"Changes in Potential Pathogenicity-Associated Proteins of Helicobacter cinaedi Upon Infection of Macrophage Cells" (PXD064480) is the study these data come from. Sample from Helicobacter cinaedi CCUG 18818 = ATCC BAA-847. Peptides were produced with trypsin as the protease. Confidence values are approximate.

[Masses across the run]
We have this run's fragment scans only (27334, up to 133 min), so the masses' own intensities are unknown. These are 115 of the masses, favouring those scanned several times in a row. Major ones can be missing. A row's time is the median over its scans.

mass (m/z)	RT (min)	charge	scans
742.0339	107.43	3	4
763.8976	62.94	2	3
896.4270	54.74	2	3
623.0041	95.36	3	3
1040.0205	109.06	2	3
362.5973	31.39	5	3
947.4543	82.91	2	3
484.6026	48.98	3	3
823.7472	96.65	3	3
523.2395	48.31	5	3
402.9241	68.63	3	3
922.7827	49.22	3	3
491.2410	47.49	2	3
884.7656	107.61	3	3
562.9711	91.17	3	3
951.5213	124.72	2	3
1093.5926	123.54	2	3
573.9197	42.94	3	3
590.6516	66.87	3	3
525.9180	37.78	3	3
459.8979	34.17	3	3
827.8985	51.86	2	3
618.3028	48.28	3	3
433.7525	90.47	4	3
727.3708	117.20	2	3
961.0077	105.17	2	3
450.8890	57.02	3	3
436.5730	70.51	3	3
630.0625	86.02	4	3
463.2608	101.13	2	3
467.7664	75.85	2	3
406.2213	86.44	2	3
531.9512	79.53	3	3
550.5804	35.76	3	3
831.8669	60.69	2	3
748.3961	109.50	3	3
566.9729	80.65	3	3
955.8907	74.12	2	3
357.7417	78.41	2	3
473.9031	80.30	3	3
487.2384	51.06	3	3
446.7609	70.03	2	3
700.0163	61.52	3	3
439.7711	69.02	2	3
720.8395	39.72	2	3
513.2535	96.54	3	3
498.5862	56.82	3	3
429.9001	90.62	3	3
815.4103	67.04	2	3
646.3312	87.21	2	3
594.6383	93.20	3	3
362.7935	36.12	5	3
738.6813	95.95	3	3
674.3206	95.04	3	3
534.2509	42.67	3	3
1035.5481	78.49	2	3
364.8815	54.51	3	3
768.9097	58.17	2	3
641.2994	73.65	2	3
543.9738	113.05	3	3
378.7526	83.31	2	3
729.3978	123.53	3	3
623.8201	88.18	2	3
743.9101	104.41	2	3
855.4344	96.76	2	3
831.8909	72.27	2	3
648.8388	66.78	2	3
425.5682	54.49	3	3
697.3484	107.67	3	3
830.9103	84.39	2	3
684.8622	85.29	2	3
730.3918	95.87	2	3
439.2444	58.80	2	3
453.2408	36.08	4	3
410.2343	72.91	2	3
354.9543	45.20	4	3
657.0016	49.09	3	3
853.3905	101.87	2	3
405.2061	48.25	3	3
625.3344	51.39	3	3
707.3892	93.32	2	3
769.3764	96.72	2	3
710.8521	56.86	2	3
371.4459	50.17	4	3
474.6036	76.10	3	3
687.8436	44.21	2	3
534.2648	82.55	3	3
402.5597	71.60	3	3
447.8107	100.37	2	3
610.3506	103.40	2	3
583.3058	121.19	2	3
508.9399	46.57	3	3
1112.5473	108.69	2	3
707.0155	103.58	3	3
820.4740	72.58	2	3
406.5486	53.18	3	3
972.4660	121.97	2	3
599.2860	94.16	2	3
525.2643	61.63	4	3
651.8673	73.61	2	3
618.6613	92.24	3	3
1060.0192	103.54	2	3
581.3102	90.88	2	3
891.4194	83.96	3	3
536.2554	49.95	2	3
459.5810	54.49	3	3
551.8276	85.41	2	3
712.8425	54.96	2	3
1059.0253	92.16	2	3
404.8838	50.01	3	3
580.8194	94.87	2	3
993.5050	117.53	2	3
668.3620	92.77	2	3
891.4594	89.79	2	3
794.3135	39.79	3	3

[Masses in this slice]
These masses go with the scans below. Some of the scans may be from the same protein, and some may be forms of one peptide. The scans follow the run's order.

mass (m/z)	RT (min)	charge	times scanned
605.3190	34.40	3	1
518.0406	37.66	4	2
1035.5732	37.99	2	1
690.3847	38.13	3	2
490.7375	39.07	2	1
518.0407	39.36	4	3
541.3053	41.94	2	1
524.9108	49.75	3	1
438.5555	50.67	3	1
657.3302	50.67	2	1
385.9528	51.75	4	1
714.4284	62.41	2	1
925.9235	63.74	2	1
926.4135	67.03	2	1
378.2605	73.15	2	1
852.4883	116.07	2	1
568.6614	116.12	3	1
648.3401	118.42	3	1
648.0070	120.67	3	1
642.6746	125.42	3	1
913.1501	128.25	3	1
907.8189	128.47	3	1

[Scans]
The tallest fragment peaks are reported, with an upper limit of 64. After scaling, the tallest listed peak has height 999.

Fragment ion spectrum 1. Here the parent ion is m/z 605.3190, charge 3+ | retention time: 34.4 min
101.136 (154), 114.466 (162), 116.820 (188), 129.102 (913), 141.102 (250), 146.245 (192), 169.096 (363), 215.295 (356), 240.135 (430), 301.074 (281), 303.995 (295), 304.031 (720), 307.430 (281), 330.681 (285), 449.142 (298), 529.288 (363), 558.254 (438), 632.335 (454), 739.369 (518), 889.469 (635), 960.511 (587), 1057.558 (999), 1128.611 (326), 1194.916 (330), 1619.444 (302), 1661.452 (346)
Ions assigned:
mz,ion
632.34,y5
889.47,y8 +ASV
960.51,y9 +A
1057.56,y10 +P
529.29,y10^2
1128.61,y11 +A
558.25,b6
240.14,b3-NH3
739.37,b8-H2O
141.10,int(AP-CO)
169.10,int(AP)
Putative peptide: KAGGDEKAPAASVEQTVR
Probability correct: 0.90
From: histidine kinase (cheA, A0AAI8QHY6)

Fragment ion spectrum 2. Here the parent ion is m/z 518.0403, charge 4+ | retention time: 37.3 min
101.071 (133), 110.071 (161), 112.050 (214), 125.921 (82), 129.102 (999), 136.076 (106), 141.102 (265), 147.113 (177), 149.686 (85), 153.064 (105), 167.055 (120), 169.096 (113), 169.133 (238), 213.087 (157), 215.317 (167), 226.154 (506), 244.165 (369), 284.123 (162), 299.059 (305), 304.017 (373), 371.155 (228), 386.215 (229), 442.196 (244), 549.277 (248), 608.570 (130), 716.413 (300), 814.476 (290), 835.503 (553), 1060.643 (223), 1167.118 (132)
Ions assigned:
mz,ion
147.11,y1 +K
244.17,y2 +P
835.50,y8
1060.64,y10 +PK
716.41,y14^2
814.48,y16^2 +PV
169.10,b2 +AP
284.12,b3 +D
371.16,b4 +S
442.20,b5 +A
129.10,y1-H2O
226.15,y2-H2O
141.10,a2
101.07,immonium Q
Putative peptide: APDSAPVAQATPKPAPKPTPK
Probability correct: 0.90
From: histidine kinase (cheA, A0AAI8QHY6)

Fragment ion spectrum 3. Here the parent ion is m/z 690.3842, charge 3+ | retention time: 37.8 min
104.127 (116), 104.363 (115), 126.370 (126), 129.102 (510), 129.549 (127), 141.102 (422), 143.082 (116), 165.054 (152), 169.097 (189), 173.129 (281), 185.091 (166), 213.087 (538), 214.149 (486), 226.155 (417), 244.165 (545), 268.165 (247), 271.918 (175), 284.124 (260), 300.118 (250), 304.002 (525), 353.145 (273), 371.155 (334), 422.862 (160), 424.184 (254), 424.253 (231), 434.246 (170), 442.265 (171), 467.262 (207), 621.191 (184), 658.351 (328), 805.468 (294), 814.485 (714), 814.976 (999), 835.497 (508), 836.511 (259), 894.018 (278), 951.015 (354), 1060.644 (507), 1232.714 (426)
The same neutral mass as scan 2, in a different charge state and at about the same time. Shared peaks include that scan's b2, b3, b4, y2, y8, y10 and y16^2.
Ions assigned:
mz,ion
244.17,y2 +PK
442.27,y4 +PT
835.50,y8
1060.64,y10 +PK
1232.71,y12 +AT
814.49,y16^2
951.02,y19^2 +DSA
169.10,b2 +AP
284.12,b3 +D
371.16,b4 +S
129.10,y1-H2O
226.16,y2-H2O
424.25,y4-H2O
805.47,y16-H2O^2
353.15,b4-H2O
424.18,b5-H2O
141.10,a2
185.09,int(PD-CO)
213.09,int(PD)
268.17,int(APV)
300.12,int(PDS)
467.26,int(PVAQA)
Putative peptide: APDSAPVAQATPKPAPKPTPK
Probability correct: 0.90
From: histidine kinase (cheA, A0AAI8QHY6)

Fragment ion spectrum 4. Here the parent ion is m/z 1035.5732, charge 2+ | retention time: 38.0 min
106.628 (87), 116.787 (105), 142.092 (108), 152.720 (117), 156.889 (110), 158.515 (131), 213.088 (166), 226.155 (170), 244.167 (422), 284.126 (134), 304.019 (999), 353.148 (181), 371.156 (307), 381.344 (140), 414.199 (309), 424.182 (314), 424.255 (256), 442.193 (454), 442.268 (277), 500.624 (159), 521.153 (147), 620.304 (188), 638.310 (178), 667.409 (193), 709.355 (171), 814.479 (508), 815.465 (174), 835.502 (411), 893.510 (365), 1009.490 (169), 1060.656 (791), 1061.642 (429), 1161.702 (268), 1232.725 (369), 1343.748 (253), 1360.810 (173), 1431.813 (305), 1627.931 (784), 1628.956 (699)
Ions assigned:
mz,ion
244.17,y2 +PK
442.27,y4 +PT
667.41,y6 +PK
835.50,y8 +PA
1060.66,y10 +PK
1161.70,y11 +T
1232.73,y12 +A
1360.81,y13 +Q
1431.81,y14 +A
1627.93,y16 +PV
814.48,y16^2
893.51,y18^2 +SA
284.13,b3 +APD
371.16,b4 +S
442.19,b5 +A
638.31,b7 +PV
709.36,b8 +A
1009.49,b11 +QAT
226.16,y2-H2O
424.26,y4-H2O
1343.75,y13-NH3
353.15,b4-H2O
424.18,b5-H2O
620.30,b7-H2O
414.20,a5
213.09,int(PD)
Putative peptide: APDSAPVAQATPKPAPKPTPK with an M+1 precursor
Probability correct: 0.99
From: histidine kinase (cheA, A0AAI8QHY6)

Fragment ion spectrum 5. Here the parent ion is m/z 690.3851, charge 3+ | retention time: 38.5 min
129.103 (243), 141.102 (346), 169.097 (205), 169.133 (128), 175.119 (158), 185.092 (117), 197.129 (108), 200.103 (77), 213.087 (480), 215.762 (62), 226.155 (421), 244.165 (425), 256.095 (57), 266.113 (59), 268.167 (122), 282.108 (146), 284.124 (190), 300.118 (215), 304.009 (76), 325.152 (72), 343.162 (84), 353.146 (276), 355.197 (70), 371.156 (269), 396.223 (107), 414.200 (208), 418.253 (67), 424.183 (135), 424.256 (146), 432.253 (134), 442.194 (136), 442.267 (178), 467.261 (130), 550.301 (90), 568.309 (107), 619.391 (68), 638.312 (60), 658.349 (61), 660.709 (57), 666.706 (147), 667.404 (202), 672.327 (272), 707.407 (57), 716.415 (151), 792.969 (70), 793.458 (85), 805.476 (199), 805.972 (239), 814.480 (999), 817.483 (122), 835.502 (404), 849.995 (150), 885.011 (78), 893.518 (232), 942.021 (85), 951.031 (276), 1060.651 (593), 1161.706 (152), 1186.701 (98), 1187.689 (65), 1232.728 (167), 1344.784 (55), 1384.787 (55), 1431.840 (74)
Same neutral mass as scan 2, in a different charge state. Shared peaks include that scan's b3, b4, b5, y2, y8, y10, y14^2 and y16^2.
Ions assigned:
mz,ion
244.17,y2 +PK
442.27,y4 +PT
667.40,y6 +PK
835.50,y8 +PA
418.25,y8^2
1060.65,y10 +PK
1161.71,y11 +T
1232.73,y12 +A
1431.84,y14 +AQ
716.42,y14^2
814.48,y16^2 +PV
850.00,y17^2 +A
893.52,y18^2 +S
951.03,y19^2 +D
666.71,y20^3 +P
169.10,b2 +AP
284.12,b3 +D
371.16,b4 +S
442.19,b5 +A
638.31,b7 +PV
129.10,y1-H2O
226.16,y2-H2O
424.26,y4-H2O
817.48,y8-H2O
707.41,y14-H2O^2
805.48,y16-H2O^2
805.97,y16-NH3^2
885.01,y18-NH3^2
942.02,y19-H2O^2
266.11,b3-H2O
353.15,b4-H2O
424.18,b5-H2O
141.10,a2
343.16,a4
414.20,a5
169.13,int(PV-CO)
185.09,int(PD-CO)
197.13,int(PV)
200.10,int(AQ)
213.09,int(PD)
268.17,int(APV)
282.11,int(PDS-H2O)
300.12,int(PDS)
355.20,int(SAPV)
396.22,int(PVAQ)
467.26,int(PVAQA)
568.31,int(PVAQAT)
619.39,int(PKPAPK)
Putative peptide: APDSAPVAQATPKPAPKPTPK
Probability correct: 0.99
From: histidine kinase (cheA, A0AAI8QHY6)

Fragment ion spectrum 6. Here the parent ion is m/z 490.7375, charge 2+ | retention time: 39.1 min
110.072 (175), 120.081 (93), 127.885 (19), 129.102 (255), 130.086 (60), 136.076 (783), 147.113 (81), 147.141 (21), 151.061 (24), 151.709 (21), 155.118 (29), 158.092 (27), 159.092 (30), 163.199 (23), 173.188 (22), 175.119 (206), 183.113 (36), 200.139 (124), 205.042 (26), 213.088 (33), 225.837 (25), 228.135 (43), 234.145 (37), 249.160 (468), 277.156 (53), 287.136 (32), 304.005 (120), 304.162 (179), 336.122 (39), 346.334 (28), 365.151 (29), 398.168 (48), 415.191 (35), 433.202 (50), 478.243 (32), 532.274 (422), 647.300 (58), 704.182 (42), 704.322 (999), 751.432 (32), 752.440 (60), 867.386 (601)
Ions assigned:
mz,ion
175.12,y1 +R
304.16,y2 +E
433.20,y3 +E
532.27,y4 +V
647.30,y5 +D
704.32,y6 +G
867.39,y7 +Y
277.16,b2 +IY
158.09,y1-NH3
287.14,y2-NH3
415.19,y3-H2O
249.16,a2
336.12,int(YGD)
136.08,immonium Y
Putative peptide: IYGDVEER
Probability correct: 0.99
From: histidine kinase (cheA, A0AAI8QHY6)

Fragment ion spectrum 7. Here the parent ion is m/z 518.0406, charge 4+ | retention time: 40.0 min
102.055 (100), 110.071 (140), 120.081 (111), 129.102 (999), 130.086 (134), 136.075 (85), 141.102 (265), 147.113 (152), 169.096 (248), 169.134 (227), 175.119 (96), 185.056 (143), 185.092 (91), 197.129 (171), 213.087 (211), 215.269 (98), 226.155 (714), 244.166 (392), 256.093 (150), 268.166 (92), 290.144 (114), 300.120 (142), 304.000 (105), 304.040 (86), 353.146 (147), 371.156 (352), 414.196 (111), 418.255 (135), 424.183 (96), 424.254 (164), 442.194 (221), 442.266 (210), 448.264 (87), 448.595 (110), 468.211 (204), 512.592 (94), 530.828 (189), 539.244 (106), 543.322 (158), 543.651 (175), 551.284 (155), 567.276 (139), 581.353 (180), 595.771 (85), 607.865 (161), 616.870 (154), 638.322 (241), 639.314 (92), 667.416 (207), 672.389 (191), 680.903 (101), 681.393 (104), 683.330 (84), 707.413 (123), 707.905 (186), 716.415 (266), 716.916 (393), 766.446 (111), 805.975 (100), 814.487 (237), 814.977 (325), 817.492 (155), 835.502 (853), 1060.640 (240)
The same neutral mass as scan 5, in a different charge state, but 2 min later. Recurring here: scan 5's y2, y4, y6, y8, y8^2, y10, y14^2 and y16^2.
Ions assigned:
mz,ion
147.11,y1 +K
244.17,y2 +P
442.27,y4 +PT
667.42,y6 +PK
835.50,y8 +PA
418.26,y8^2
1060.64,y10 +PK
530.83,y10^2
581.35,y11^2 +T
616.87,y12^2 +A
680.90,y13^2 +Q
716.42,y14^2 +A
814.49,y16^2 +PV
543.32,y16^3
169.10,b2 +AP
371.16,b4 +DS
442.19,b5 +A
539.24,b6 +P
638.32,b7 +V
129.10,y1-H2O
130.09,y1-NH3
226.16,y2-H2O
424.25,y4-H2O
817.49,y8-H2O
607.87,y12-H2O^2
672.39,y13-NH3^2
707.41,y14-H2O^2
707.91,y14-NH3^2
805.98,y16-NH3^2
353.15,b4-H2O
424.18,b5-H2O
141.10,a2
414.20,a5
169.13,int(PV-CO)
185.09,int(PD-CO)
197.13,int(PV)
213.09,int(PD)
268.17,int(APV)
300.12,int(PDS)
468.21,int(PDSAP)
567.28,int(PDSAPV)
716.92,y14^2 isotope
Putative peptide: APDSAPVAQATPKPAPKPTPK
Probability correct: 0.99
From: histidine kinase (cheA, A0AAI8QHY6)

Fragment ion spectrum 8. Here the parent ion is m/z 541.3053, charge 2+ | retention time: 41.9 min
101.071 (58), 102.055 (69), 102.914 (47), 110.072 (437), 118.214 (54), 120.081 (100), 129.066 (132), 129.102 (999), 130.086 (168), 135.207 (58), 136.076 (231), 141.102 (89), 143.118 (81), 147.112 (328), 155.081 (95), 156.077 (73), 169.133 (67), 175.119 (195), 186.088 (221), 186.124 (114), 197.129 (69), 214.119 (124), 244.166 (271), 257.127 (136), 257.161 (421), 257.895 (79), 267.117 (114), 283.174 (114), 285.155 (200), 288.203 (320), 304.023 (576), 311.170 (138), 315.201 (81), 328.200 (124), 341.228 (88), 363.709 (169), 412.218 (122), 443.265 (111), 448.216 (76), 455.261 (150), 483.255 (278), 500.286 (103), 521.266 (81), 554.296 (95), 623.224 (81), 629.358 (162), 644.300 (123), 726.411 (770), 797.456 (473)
Ions assigned:
mz,ion
147.11,y1 +K
244.17,y2 +P
315.20,y3 +A
443.27,y4 +Q
629.36,y6 +SV
726.41,y7 +P
363.71,y7^2
797.46,y8 +A
129.07,b2 +AG
186.09,b3 +G
285.16,b4 +V
129.10,y1-H2O
130.09,y1-NH3
101.07,a2
257.16,a4
214.12,int(GGV)
412.22,int(PSVQ)
483.26,int(PSVQA)
Putative peptide: AGGVAPSVQAPK
Probability correct: 0.99
From: histidine kinase (cheA, A0AAI8QHY6)

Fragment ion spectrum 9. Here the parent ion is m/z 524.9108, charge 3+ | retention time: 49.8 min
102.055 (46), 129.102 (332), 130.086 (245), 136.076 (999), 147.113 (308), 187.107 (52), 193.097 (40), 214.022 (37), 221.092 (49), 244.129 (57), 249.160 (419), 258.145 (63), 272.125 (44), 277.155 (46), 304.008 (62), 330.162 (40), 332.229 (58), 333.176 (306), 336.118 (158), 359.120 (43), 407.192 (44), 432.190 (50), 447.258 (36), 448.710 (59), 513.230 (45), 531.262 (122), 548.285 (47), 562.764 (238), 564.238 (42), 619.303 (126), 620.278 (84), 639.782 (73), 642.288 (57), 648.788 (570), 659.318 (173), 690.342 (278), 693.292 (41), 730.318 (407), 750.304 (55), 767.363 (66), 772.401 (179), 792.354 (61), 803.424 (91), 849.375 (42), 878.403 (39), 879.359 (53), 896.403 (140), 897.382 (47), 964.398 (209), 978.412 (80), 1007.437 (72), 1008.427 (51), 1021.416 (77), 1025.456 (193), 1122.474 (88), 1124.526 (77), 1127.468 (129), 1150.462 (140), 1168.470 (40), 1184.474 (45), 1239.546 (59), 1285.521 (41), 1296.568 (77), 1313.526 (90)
Compared with scan 6, this peptide measures about 592.25 Da heavier. Shared peaks include that scan's b2. Shifted by that mass: scan 6's y1 to 767.36 (y6 here), y2 to 896.40 (y7 here), y3 to 1025.46 (y8 here), y4 to 1124.53 (y9 here), y5 to 1239.55 (y10 here).
Ions assigned:
mz,ion
147.11,y1 +K
333.18,y3 +GE
767.36,y6 +RYD
896.40,y7 +E
448.71,y7^2
1025.46,y8 +E
513.23,y8^2
1124.53,y9 +V
562.76,y9^2
1239.55,y10 +D
620.28,y10^2
1296.57,y11 +G
648.79,y11^2
730.32,y12^2 +Y
277.16,b2 +IY
129.10,y1-H2O
130.09,y1-NH3
258.15,y2-H2O
878.40,y7-H2O
1007.44,y8-H2O
1008.43,y8-NH3
639.78,y11-H2O^2
249.16,a2
193.10,int(YG-CO)
221.09,int(YG)
272.13,int(GDV)
336.12,int(YGD)
564.24,int(ERYD)
102.06,immonium E
136.08,immonium Y
Putative peptide: IYGDVEERYDGEK
Probability correct: 0.99
From: histidine kinase (cheA, A0AAI8QHY6)
Probably mixed in: KGDMVQIIAGDDKGK, 3+, precursor 525.61. Ions: y3 332.23, b4 432.19, y4 447.26, b5 531.26, y6 619.30, b6 659.32, y7 690.34, b7 772.40, y8 803.42

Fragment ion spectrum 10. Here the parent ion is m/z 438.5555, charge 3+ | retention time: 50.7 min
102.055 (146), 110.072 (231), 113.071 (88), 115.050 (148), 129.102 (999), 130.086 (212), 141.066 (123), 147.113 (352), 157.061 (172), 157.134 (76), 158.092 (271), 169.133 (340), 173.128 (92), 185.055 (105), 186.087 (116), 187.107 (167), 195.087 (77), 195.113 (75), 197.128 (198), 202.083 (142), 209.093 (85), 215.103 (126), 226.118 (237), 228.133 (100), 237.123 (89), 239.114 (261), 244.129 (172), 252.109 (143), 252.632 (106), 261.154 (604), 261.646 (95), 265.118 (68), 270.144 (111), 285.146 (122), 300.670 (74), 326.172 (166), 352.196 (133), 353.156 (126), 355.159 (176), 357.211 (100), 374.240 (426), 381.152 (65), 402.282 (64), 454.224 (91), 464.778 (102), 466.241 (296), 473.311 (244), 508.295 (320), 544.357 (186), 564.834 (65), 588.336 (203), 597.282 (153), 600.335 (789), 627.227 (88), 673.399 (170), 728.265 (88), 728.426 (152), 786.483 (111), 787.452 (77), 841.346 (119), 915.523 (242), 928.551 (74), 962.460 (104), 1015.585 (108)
Ions assigned:
mz,ion
147.11,y1 +K
261.15,y2 +N
374.24,y3 +L
473.31,y4 +V
588.34,y5 +D
962.46,y8 +NME
352.20,b3 +LTH
466.24,b4 +N
597.28,b5 +M
841.35,b7 +ED
129.10,y1-H2O
130.09,y1-NH3
244.13,y2-NH3
357.21,y3-NH3
197.13,b2-H2O
353.16,int(THN)
102.06,immonium E
110.07,immonium H
Putative peptide: LTHNMEDVLNK
Probability correct: 0.99
From: histidine kinase (cheA, A0AAI8QHY6)
Probably mixed in: SNPVEIEAAVRK, 3+, precursor 438.24. Ions: b2 202.08, y3 402.28, y5 544.36, y6 673.40, y7 786.48, y8 915.52

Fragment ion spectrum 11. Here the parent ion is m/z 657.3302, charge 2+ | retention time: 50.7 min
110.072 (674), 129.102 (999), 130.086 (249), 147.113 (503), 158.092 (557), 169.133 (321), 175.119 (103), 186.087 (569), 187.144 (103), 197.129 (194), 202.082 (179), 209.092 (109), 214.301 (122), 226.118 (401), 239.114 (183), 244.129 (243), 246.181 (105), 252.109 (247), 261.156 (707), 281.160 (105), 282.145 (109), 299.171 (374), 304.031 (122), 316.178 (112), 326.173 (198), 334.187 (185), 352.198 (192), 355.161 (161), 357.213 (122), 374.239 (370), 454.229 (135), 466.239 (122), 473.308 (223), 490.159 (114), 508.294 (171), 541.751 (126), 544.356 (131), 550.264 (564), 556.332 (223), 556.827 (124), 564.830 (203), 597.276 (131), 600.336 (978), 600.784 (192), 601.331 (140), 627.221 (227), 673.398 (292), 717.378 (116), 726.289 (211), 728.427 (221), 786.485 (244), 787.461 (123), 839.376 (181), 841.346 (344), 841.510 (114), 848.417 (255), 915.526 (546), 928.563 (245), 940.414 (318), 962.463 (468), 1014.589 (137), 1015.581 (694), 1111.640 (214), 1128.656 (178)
Same neutral mass as scan 10, at another charge and at about the same time. Shared peaks include that scan's b4, b5, b7, y1, y2, y3, y4 and y8.
Ions assigned:
mz,ion
147.11,y1 +K
261.16,y2 +N
374.24,y3 +L
473.31,y4 +V
717.38,y6 +ED
848.42,y7 +M
962.46,y8 +N
550.26,y9^2 +H
600.78,y10^2 +T
352.20,b3 +LTH
466.24,b4 +N
597.28,b5 +M
841.35,b7 +ED
940.41,b8 +V
129.10,y1-H2O
130.09,y1-NH3
244.13,y2-NH3
357.21,y3-NH3
541.75,y9-NH3^2
197.13,b2-H2O
334.19,b3-H2O
187.14,a2
490.16,int(NMED)
110.07,immonium H
Putative peptide: LTHNMEDVLNK
Probability correct: 0.99
From: histidine kinase (cheA, A0AAI8QHY6)
Probably mixed in: SNPVEIEAAVRK, 2+, precursor 656.86. Ions: b2 202.08, y5 544.36, y6 673.40, y7 786.49, y8 915.53, y9 1014.59, y10 1111.64

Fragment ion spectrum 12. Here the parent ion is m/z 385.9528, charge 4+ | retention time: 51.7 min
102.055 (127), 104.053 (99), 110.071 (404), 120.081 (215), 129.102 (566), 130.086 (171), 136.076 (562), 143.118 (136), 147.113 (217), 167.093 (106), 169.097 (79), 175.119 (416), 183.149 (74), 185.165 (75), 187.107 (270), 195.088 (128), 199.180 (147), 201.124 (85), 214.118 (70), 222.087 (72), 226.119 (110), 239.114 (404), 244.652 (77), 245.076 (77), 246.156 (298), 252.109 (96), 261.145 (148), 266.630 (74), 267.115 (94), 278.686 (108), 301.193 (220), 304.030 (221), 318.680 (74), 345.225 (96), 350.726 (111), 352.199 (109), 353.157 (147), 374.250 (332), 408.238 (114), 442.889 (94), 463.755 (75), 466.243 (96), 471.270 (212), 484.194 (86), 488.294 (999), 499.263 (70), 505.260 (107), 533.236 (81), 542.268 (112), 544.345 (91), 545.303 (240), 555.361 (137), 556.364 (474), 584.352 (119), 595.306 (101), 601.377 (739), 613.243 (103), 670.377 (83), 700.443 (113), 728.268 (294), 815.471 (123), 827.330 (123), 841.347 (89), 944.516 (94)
Compared with scan 11, the neutral mass is about 227.14 Da heavier. The peaks in common include that scan's b3, b4 and b7. Moved by the same mass: that scan's y1 to 374.25 (y3 here), y2 to 488.29 (y4 here), y3 to 601.38 (y5 here), y4 to 700.44 (y6 here), y6 to 944.52 (y8 here).
Ions assigned:
mz,ion
175.12,y1 +R
246.16,y2 +A
374.25,y3 +K
488.29,y4 +N
244.65,y4^2
601.38,y5 +L
301.19,y5^2
700.44,y6 +V
350.73,y6^2
815.47,y7 +D
408.24,y7^2
944.52,y8 +E
595.31,y10^2 +NM
442.89,y11^3 +H
352.20,b3 +LTH
466.24,b4 +N
841.35,b7 +MED
471.27,y4-NH3
584.35,y5-NH3
463.76,y8-H2O^2
239.11,int(TH)
245.08,int(ED)
252.11,int(HN)
353.16,int(THN)
484.19,int(THNM)
102.06,immonium E
104.05,immonium M
110.07,immonium H
Putative peptide: LTHNMEDVLNKAR
Probability correct: 0.99
From: histidine kinase (cheA, A0AAI8QHY6)

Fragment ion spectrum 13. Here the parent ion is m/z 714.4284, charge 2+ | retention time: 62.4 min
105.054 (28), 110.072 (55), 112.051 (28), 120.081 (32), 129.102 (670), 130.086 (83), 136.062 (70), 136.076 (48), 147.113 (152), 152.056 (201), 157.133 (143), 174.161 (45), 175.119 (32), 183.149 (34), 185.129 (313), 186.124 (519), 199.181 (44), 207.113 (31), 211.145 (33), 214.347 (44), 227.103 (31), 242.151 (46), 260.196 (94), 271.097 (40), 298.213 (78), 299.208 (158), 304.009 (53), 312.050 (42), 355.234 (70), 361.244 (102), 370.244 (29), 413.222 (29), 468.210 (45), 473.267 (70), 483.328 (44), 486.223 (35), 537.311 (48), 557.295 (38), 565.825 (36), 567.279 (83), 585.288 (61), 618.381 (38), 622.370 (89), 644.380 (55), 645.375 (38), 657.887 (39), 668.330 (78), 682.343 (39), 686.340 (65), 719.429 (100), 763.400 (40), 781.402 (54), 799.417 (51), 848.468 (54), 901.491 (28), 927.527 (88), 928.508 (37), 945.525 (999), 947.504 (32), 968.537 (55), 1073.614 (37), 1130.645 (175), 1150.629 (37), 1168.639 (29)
Ions assigned:
mz,ion
147.11,y1 +K
260.20,y2 +L
361.24,y3 +T
618.38,y6 +GTV
719.43,y7 +T
848.47,y8 +E
945.53,y9 +P
473.27,y9^2
1073.61,y10 +K
537.31,y10^2
1130.65,y11 +G
565.83,y11^2
622.37,y12^2 +L
657.89,y13^2 +A
185.13,b2 +LA
298.21,b3 +L
355.23,b4 +G
483.33,b5 +K
968.54,b10
129.10,y1-H2O
130.09,y1-NH3
928.51,y9-NH3
157.13,a2
186.12,int(GK)
227.10,int(PE)
242.15,int(ALG)
299.21,int(LGK)
370.24,int(ALGK)
486.22,int(PETGT)
585.29,int(PETGTV)
Putative peptide: LALGKPETGTVTLK
Probability correct: 0.99
From: histidine kinase (cheA, A0AAI8QHY6)

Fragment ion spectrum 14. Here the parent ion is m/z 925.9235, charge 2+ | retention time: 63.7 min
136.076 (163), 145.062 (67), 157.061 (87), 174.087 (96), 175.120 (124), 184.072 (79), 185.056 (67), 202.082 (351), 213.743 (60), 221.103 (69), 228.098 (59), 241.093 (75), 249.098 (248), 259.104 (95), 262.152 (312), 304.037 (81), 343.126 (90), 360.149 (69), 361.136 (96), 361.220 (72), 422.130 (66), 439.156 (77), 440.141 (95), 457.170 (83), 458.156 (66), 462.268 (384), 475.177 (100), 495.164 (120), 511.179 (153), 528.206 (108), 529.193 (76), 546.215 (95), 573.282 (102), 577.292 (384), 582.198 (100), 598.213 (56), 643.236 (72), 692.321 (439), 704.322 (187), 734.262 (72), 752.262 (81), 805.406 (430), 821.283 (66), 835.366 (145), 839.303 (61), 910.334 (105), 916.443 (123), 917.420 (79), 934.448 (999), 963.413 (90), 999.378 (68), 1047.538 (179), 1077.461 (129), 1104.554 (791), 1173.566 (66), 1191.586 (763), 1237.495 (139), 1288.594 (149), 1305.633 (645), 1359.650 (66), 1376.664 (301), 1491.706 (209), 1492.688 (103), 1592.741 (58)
Ions assigned:
mz,ion
175.12,y1 +R
262.15,y2 +S
361.22,y3 +V
462.27,y4 +T
577.29,y5 +D
692.32,y6 +D
805.41,y7 +I
934.45,y8 +E
1047.54,y9 +I
1104.55,y10 +G
1191.59,y11 +S
1305.63,y12 +N
1376.66,y13 +A
1491.71,y14 +D
1592.74,y15 +T
202.08,b2 +NS
259.10,b3 +G
360.15,b4 +T
475.18,b5 +D
546.22,b6 +A
916.44,y8-H2O
1173.57,y11-H2O
1288.59,y12-NH3
1359.65,y13-NH3
184.07,b2-H2O
185.06,b2-NH3
241.09,b3-H2O
343.13,b4-NH3
457.17,b5-H2O
458.16,b5-NH3
528.21,b6-H2O
529.19,b6-NH3
643.24,b7-NH3
174.09,a2
145.06,int(SG)
361.14,int(SGTD)
Putative peptide: NSGTDANSGIEIDDTVSR
Probability correct: 0.99
From: histidine kinase (cheA, A0AAI8QHY6)

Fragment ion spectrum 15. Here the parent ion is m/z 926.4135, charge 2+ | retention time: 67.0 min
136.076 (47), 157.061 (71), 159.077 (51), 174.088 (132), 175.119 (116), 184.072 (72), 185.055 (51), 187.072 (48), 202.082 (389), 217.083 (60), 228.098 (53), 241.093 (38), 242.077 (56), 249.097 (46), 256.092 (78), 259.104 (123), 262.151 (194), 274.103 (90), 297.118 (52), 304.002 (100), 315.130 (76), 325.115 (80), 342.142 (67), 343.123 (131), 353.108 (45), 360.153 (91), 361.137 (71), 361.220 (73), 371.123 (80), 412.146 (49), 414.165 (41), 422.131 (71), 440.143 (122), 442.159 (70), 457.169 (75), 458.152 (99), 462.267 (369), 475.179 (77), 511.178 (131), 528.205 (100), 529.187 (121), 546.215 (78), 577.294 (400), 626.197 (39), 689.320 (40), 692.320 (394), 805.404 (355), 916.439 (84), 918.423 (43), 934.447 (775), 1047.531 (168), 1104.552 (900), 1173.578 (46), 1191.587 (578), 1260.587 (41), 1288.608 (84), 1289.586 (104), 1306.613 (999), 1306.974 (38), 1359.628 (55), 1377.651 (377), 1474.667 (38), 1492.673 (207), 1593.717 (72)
Compared with scan 14, this peptide measures about 0.98 Da heavier. Shared peaks include scan 14's y4, y5, y6, y7, y8, y9, y10 and y11. Moved by the same mass: that scan's y12 to 1306.61, y13 to 1377.65, y14 to 1492.67, y15 to 1593.72.
Ions assigned:
mz,ion
175.12,y1 +R
262.15,y2 +S
361.22,y3 +V
462.27,y4 +T
577.29,y5 +D
692.32,y6 +D
805.40,y7 +I
934.45,y8 +E
1047.53,y9 +I
1104.55,y10 +G
1191.59,y11 +S
1306.61,y12 +N[Deamidated]
1377.65,y13 +A
1492.67,y14 +D
1593.72,y15 +T
202.08,b2 +NS
259.10,b3 +G
360.15,b4 +T
475.18,b5 +D
546.22,b6 +A
916.44,y8-H2O
1173.58,y11-H2O
1288.61,y12-H2O
1289.59,y12-NH3
1359.63,y13-H2O
1474.67,y14-H2O
184.07,b2-H2O
185.06,b2-NH3
241.09,b3-H2O
242.08,b3-NH3
342.14,b4-H2O
343.12,b4-NH3
457.17,b5-H2O
458.15,b5-NH3
528.21,b6-H2O
529.19,b6-NH3
174.09,a2
159.08,int(GT)
187.07,int(DA)
217.08,int(TD)
256.09,int(GTD-H2O)
274.10,int(GTD)
361.14,int(SGTD)
Putative peptide: NSGTDAN[Deamidated]SGIEIDDTVSR
Probability correct: 0.99
From: histidine kinase (cheA, A0AAI8QHY6)

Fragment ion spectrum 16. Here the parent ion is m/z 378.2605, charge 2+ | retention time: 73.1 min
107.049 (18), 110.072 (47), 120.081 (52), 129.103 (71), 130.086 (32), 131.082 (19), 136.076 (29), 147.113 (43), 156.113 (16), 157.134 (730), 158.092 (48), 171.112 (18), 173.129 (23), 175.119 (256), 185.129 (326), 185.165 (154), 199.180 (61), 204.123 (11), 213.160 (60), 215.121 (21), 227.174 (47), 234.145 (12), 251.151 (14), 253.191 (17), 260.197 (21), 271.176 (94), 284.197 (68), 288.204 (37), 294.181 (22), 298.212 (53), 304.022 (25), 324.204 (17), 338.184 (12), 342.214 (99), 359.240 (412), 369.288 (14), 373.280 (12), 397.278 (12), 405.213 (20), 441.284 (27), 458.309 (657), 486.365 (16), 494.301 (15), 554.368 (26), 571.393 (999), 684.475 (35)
Ions assigned:
mz,ion
175.12,y1 +R
288.20,y2 +I
359.24,y3 +A
458.31,y4 +V
571.39,y5 +L
684.48,y6 +L
185.13,b2 +AL
298.21,b3 +L
397.28,b4 +V
158.09,y1-NH3
271.18,y2-NH3
342.21,y3-NH3
441.28,y4-NH3
554.37,y5-NH3
157.13,a2
369.29,a4
171.11,int(VA)
185.17,int(LV-CO)
199.18,int(LL-CO)
213.16,int(LV)
227.17,int(LL)
284.20,int(LVA)
Putative peptide: ALLVAIR
Probability correct: 0.99
From: histidine kinase (cheA, A0AAI8QHY6)

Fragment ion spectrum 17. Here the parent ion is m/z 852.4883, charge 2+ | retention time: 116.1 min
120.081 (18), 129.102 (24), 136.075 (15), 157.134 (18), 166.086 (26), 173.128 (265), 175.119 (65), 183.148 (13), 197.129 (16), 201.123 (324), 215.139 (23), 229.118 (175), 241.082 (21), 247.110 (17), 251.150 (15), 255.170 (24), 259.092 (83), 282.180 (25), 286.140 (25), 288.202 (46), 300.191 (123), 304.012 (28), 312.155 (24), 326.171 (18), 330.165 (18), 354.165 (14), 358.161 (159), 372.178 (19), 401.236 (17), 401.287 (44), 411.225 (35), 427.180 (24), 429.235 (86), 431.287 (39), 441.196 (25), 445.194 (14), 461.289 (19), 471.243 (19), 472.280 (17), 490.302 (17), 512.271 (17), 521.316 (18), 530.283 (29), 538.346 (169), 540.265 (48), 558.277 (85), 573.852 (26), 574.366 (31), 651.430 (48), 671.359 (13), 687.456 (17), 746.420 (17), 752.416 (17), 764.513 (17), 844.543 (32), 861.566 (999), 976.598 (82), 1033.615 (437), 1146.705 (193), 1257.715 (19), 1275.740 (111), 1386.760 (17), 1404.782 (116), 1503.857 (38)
Ions assigned:
mz,ion
175.12,y1 +R
288.20,y2 +I
401.29,y3 +I
538.35,y4 +H
651.43,y5 +I
764.51,y6 +L
861.57,y7 +P
431.29,y7^2
976.60,y8 +D
1033.62,y9 +G
1146.71,y10 +I
573.85,y10^2
1275.74,y11 +E
1404.78,y12 +E
1503.86,y13 +V
201.12,b2 +SI
300.19,b3 +V
429.24,b4 +E
558.28,b5 +E
671.36,b6 +I
521.32,y4-NH3
844.54,y7-NH3
282.18,b3-H2O
411.23,b4-H2O
540.27,b5-H2O
173.13,a2
401.24,a4
530.28,a5
229.12,int(VE)
241.08,int(EE-H2O)
251.15,int(IH)
259.09,int(EE)
286.14,int(IGD)
326.17,int(DPL)
354.17,int(EEI-H2O)
358.16,int(VEE)
372.18,int(EEI)
461.29,int(PLIH)
471.24,int(IVEE)
687.46,int(PLIHII)
Putative peptide: SIVEEIGDPLIHIIR
Probability correct: 0.99
From: histidine kinase (cheA, A0AAI8QHY6)

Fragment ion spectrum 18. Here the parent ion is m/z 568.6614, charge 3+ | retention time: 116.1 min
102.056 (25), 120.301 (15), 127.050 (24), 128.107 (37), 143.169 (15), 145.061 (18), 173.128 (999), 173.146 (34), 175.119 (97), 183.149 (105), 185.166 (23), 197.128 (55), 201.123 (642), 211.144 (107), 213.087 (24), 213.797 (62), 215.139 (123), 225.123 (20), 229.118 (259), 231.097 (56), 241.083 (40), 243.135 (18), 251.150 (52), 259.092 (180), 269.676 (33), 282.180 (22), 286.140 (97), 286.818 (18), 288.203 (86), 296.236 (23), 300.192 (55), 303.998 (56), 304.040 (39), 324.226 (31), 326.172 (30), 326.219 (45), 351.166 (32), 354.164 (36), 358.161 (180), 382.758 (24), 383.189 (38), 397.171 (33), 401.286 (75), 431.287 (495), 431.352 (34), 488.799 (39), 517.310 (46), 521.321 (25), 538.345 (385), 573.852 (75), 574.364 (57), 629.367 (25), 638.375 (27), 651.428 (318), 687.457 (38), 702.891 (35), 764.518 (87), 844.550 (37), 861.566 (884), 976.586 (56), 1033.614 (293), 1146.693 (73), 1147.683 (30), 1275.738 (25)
Same neutral mass as scan 17, at another charge and at about the same time. Shared peaks include scan 17's y6, y7, y7^2, y8, y9, y10, y10^2 and y11.
Ions assigned:
mz,ion
175.12,y1 +R
288.20,y2 +I
401.29,y3 +I
538.35,y4 +H
269.68,y4^2
651.43,y5 +I
326.22,y5^2
764.52,y6 +L
382.76,y6^2
861.57,y7 +P
431.29,y7^2
976.59,y8 +D
488.80,y8^2
1033.61,y9 +G
517.31,y9^2
1146.69,y10 +I
573.85,y10^2
1275.74,y11 +E
638.38,y11^2
702.89,y12^2 +E
201.12,b2 +SI
300.19,b3 +V
521.32,y4-NH3
629.37,y11-H2O^2
282.18,b3-H2O
173.13,a2
183.15,int(PL-CO)
211.14,int(PL)
213.09,int(DP)
215.14,int(EI-CO)
225.12,int(EI-H2O)
229.12,int(VE)
231.10,int(EE-CO)
241.08,int(EE-H2O)
243.14,int(EI)
251.15,int(IH)
259.09,int(EE)
286.14,int(IGD)
324.23,int(PLI)
326.17,int(DPL)
358.16,int(VEE)
383.19,int(IGDP)
687.46,int(PLIHII)
102.06,immonium E
Putative peptide: SIVEEIGDPLIHIIR
Probability correct: 0.99
From: histidine kinase (cheA, A0AAI8QHY6)

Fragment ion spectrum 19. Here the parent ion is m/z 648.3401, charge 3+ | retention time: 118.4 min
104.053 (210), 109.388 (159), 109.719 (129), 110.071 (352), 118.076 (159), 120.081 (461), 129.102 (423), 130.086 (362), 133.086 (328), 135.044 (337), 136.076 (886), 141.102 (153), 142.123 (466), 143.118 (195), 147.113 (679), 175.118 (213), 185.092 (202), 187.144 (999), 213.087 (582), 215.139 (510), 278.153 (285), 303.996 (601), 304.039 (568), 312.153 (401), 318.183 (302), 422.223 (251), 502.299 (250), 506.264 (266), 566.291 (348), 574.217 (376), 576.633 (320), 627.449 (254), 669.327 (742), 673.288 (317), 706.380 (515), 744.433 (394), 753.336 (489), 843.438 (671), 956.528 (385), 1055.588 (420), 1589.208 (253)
Ions assigned:
mz,ion
147.11,y1 +K
278.15,y2 +M
506.26,y4 +DL
706.38,y6 +SI
843.44,y7 +H
422.22,y7^2
956.53,y8 +L
1055.59,y9 +V
215.14,b2 +IT
129.10,y1-H2O
130.09,y1-NH3
187.14,a2
312.15,int(PDV)
574.22,int(PDVM[Oxidation]D)
673.29,int(PDVM[Oxidation]DV)
104.05,immonium M
110.07,immonium H
Putative peptide: ITPDVM[Oxidation]DVVLHSIDLMK with an M+1 precursor
Probability correct: 0.99
From: histidine kinase (cheA, A0AAI8QHY6)

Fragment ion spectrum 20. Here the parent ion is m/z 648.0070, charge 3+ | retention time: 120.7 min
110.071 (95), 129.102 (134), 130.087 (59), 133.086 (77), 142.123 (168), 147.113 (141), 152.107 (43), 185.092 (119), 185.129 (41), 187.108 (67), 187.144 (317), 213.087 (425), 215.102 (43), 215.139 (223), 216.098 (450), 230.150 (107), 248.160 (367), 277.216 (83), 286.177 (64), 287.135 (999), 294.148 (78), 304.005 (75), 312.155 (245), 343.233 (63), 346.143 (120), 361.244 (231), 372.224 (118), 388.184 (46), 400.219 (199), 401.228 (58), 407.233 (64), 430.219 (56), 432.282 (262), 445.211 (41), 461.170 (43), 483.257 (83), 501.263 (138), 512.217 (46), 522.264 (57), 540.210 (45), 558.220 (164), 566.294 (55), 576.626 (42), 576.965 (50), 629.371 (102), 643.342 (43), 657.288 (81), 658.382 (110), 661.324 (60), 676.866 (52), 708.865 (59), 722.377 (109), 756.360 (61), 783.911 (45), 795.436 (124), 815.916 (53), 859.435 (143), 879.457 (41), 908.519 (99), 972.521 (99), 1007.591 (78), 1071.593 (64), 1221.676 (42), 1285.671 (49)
Ions assigned:
mz,ion
147.11,y1 +K
294.15,y2 +M[Oxidation]
407.23,y3 +L
522.26,y4 +D
722.38,y6 +SI
859.44,y7 +H
430.22,y7^2
972.52,y8 +L
1071.59,y9 +V
1285.67,y11 +DV
643.34,y11^2
708.87,y12^2 +M
815.92,y14^2 +DV
576.63,y15^3 +P
215.14,b2 +IT
129.10,y1-H2O
130.09,y1-NH3
230.15,y2-CH4SO
343.23,y3-CH4SO
658.38,y6-CH4SO
795.44,y7-CH4SO
908.52,y8-CH4SO
1007.59,y9-CH4SO
676.87,y12-CH4SO^2
783.91,y14-CH4SO^2
187.14,a2
312.16,int(PDV)
346.14,int(DVM)
445.21,int(VMDV)
461.17,int(DVMD)
558.22,int(PDVMD)
657.29,int(PDVMDV)
110.07,immonium H
576.97,y15^3 isotope
Putative peptide: ITPDVMDVVLHSIDLM[Oxidation]K
Probability correct: 0.99
From: histidine kinase (cheA, A0AAI8QHY6)

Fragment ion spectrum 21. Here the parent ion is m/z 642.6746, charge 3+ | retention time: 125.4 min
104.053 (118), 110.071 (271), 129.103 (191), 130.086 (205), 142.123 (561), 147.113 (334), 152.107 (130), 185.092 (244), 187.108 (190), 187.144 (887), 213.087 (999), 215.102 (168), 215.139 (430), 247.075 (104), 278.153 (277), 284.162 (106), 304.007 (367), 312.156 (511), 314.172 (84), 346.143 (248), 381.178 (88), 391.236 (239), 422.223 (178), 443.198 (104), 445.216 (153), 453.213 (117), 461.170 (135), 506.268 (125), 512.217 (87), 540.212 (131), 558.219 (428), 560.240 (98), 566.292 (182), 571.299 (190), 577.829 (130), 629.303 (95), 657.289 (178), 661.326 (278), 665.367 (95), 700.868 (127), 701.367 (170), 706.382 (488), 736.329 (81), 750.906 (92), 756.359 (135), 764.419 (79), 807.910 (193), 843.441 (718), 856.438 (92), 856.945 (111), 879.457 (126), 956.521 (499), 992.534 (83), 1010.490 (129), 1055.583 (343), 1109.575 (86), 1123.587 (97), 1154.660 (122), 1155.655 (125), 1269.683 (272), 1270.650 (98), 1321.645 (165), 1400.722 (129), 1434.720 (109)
Against scan 20, the neutral mass is about 16.00 Da lighter. Shared peaks include scan 20's b2 and y1. Shifted by that mass: that scan's y2 to 278.15, y3 to 391.24, y4 to 506.27, y6 to 706.38, y7 to 843.44.
Ions assigned:
mz,ion
147.11,y1 +K
278.15,y2 +M
391.24,y3 +L
506.27,y4 +D
706.38,y6 +SI
843.44,y7 +H
422.22,y7^2
956.52,y8 +L
1055.58,y9 +V
1154.66,y10 +V
577.83,y10^2
1269.68,y11 +D
1400.72,y12 +M
700.87,y12^2
807.91,y14^2 +DV
856.44,y15^2 +P
571.30,y15^3
215.14,b2 +IT
129.10,y1-H2O
130.09,y1-NH3
187.14,a2
185.09,int(PD-CO)
187.11,int(DV-CO)
213.09,int(PD)
215.10,int(DV)
247.08,int(MD)
312.16,int(PDV)
314.17,int(DVV)
346.14,int(DVM)
443.20,int(PDVM)
461.17,int(DVMD)
558.22,int(PDVMD)
657.29,int(PDVMDV)
104.05,immonium M
110.07,immonium H
701.37,y12^2 isotope
856.95,y15^2 isotope
1155.66,y10 isotope
Putative peptide: ITPDVMDVVLHSIDLMK
Probability correct: 0.99
From: histidine kinase (cheA, A0AAI8QHY6)

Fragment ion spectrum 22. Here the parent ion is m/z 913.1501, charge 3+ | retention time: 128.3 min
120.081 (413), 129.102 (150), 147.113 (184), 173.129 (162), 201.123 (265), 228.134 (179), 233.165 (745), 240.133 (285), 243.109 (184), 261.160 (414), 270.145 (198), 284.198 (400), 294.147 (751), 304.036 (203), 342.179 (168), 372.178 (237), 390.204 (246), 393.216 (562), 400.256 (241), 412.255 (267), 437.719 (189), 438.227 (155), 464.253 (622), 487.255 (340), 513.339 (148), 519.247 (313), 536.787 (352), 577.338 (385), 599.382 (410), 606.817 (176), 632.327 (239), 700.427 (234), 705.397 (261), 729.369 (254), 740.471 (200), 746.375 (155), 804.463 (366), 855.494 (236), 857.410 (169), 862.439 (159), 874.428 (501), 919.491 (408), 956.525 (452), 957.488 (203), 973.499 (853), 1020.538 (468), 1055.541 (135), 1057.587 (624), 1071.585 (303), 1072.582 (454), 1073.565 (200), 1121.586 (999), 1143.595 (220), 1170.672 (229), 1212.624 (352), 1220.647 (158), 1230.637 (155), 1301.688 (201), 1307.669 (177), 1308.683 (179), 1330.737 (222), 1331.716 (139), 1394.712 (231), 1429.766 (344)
Ions assigned:
mz,ion
147.11,y1 +K
294.15,y2 +M[Oxidation]
393.22,y3 +V
464.25,y4 +A
577.34,y5 +L
705.40,y6 +Q
804.46,y7 +V
919.49,y8 +D
1020.54,y9 +T
1121.59,y10 +T
1220.65,y11 +V
1394.71,y13 +SS
261.16,b2 +FL
390.20,b3 +E
519.25,b4 +E
632.33,b5 +L
746.38,b6 +N
874.43,b7 +Q
973.50,b8 +V
1143.60,b10 +VA
1230.64,b11 +S
129.10,y1-H2O
400.26,y4-CH4SO
513.34,y5-CH4SO
740.47,y7-CH4SO
855.49,y8-CH4SO
1057.59,y10-CH4SO
857.41,b7-NH3
1055.54,b9-NH3
1212.62,b11-H2O
233.17,a2
173.13,int(SI-CO)
201.12,int(SI)
228.13,int(LN)
243.11,int(NQ)
342.18,int(NQV)
372.18,int(LEE)
412.26,int(VQLA)
120.08,immonium F
Putative peptide: FLEELNQVVASISSVTTDVQLAVM[Oxidation]K
Probability correct: 0.99
From: histidine kinase (cheA, A0AAI8QHY6)
Probably mixed in: LGIIGAMVEEITPLLEK, 2+, precursor 913.52. Ions: b3 284.20, y6 700.43, y9 1071.59, y13 1429.77

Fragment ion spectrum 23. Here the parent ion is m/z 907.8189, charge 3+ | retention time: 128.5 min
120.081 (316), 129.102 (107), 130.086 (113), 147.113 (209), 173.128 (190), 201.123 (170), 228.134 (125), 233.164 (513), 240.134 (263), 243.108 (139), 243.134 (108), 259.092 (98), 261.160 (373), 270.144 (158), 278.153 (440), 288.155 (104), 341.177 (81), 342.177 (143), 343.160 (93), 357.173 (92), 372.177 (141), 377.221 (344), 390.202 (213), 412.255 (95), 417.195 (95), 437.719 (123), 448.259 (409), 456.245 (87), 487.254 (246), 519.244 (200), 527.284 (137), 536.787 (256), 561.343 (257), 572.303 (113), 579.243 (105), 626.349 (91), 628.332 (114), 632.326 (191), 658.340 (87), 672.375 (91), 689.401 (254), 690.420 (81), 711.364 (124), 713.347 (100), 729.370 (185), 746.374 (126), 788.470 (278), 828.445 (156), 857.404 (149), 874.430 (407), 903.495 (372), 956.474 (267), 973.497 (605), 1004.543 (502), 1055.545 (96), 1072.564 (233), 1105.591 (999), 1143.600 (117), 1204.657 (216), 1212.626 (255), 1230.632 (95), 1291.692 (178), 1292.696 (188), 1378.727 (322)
Against scan 22, the neutral mass is about 15.99 Da lighter. Shared peaks include that scan's b4, b5, b6, b7, b8, b10, b11 and y1. Shifted by that mass: scan 22's y2 to 278.15, y3 to 377.22, y4 to 448.26, y5 to 561.34, y6 to 689.40.
Ions assigned:
mz,ion
147.11,y1 +K
278.15,y2 +M
377.22,y3 +V
448.26,y4 +A
561.34,y5 +L
689.40,y6 +Q
788.47,y7 +V
903.50,y8 +D
1004.54,y9 +T
1105.59,y10 +T
1204.66,y11 +V
1291.69,y12 +S
1378.73,y13 +S
261.16,b2 +FL
390.20,b3 +E
519.24,b4 +E
632.33,b5 +L
746.37,b6 +N
874.43,b7 +Q
973.50,b8 +V
1072.56,b9 +V
1143.60,b10 +A
1230.63,b11 +S
129.10,y1-H2O
130.09,y1-NH3
672.38,y6-NH3
857.40,b7-NH3
956.47,b8-NH3
1055.55,b9-NH3
1212.63,b11-H2O
233.16,a2
173.13,int(SI-CO)
201.12,int(SI)
228.13,int(LN)
243.11,int(NQ)
243.13,int(LE)
259.09,int(EE)
270.14,int(SIS-H2O)
288.16,int(SIS)
342.18,int(NQV)
343.16,int(DVQ)
372.18,int(LEE)
412.26,int(VQLA)
417.20,int(VTTD)
456.25,int(DVQL)
120.08,immonium F
1292.70,y12 isotope
Putative peptide: FLEELNQVVASISSVTTDVQLAVMK
Probability correct: 0.99
From: histidine kinase (cheA, A0AAI8QHY6)

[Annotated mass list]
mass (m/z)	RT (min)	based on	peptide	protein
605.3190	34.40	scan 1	KAGGDEKAPAASVEQTVR	cheA
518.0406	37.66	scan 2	APDSAPVAQATPKPAPKPTPK	cheA
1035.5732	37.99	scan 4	APDSAPVAQATPKPAPKPTPK with an M+1 precursor	cheA
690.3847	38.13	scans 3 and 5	APDSAPVAQATPKPAPKPTPK	cheA
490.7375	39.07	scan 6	IYGDVEER	cheA
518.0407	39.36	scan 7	APDSAPVAQATPKPAPKPTPK	cheA
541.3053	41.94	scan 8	AGGVAPSVQAPK	cheA
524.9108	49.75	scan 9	IYGDVEERYDGEK	cheA
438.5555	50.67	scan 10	LTHNMEDVLNK	cheA
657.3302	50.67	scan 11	LTHNMEDVLNK	cheA
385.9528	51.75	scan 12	LTHNMEDVLNKAR	cheA
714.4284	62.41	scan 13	LALGKPETGTVTLK	cheA
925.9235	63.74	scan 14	NSGTDANSGIEIDDTVSR	cheA
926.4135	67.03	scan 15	NSGTDAN[Deamidated]SGIEIDDTVSR	cheA
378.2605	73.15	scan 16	ALLVAIR	cheA
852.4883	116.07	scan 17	SIVEEIGDPLIHIIR	cheA
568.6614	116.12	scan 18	SIVEEIGDPLIHIIR	cheA
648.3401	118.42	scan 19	ITPDVM[Oxidation]DVVLHSIDLMK with an M+1 precursor	cheA
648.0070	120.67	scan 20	ITPDVMDVVLHSIDLM[Oxidation]K	cheA
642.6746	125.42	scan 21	ITPDVMDVVLHSIDLMK	cheA
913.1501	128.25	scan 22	FLEELNQVVASISSVTTDVQLAVM[Oxidation]K	cheA
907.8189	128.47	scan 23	FLEELNQVVASISSVTTDVQLAVMK	cheA

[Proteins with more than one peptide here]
- Scans 1, 2, 3, 4, 5, 6, 7, 8, 9, 10, 11, 12, 13, 14, 15, 16, 17, 18, 19, 20, 21, 22 and 23: 13 peptides of histidine kinase (cheA, A0AAI8QHY6). These scans cover residues 64-76, 82-123, 202-252, 278-315, 357-371 and 385-398 of its 790 residues.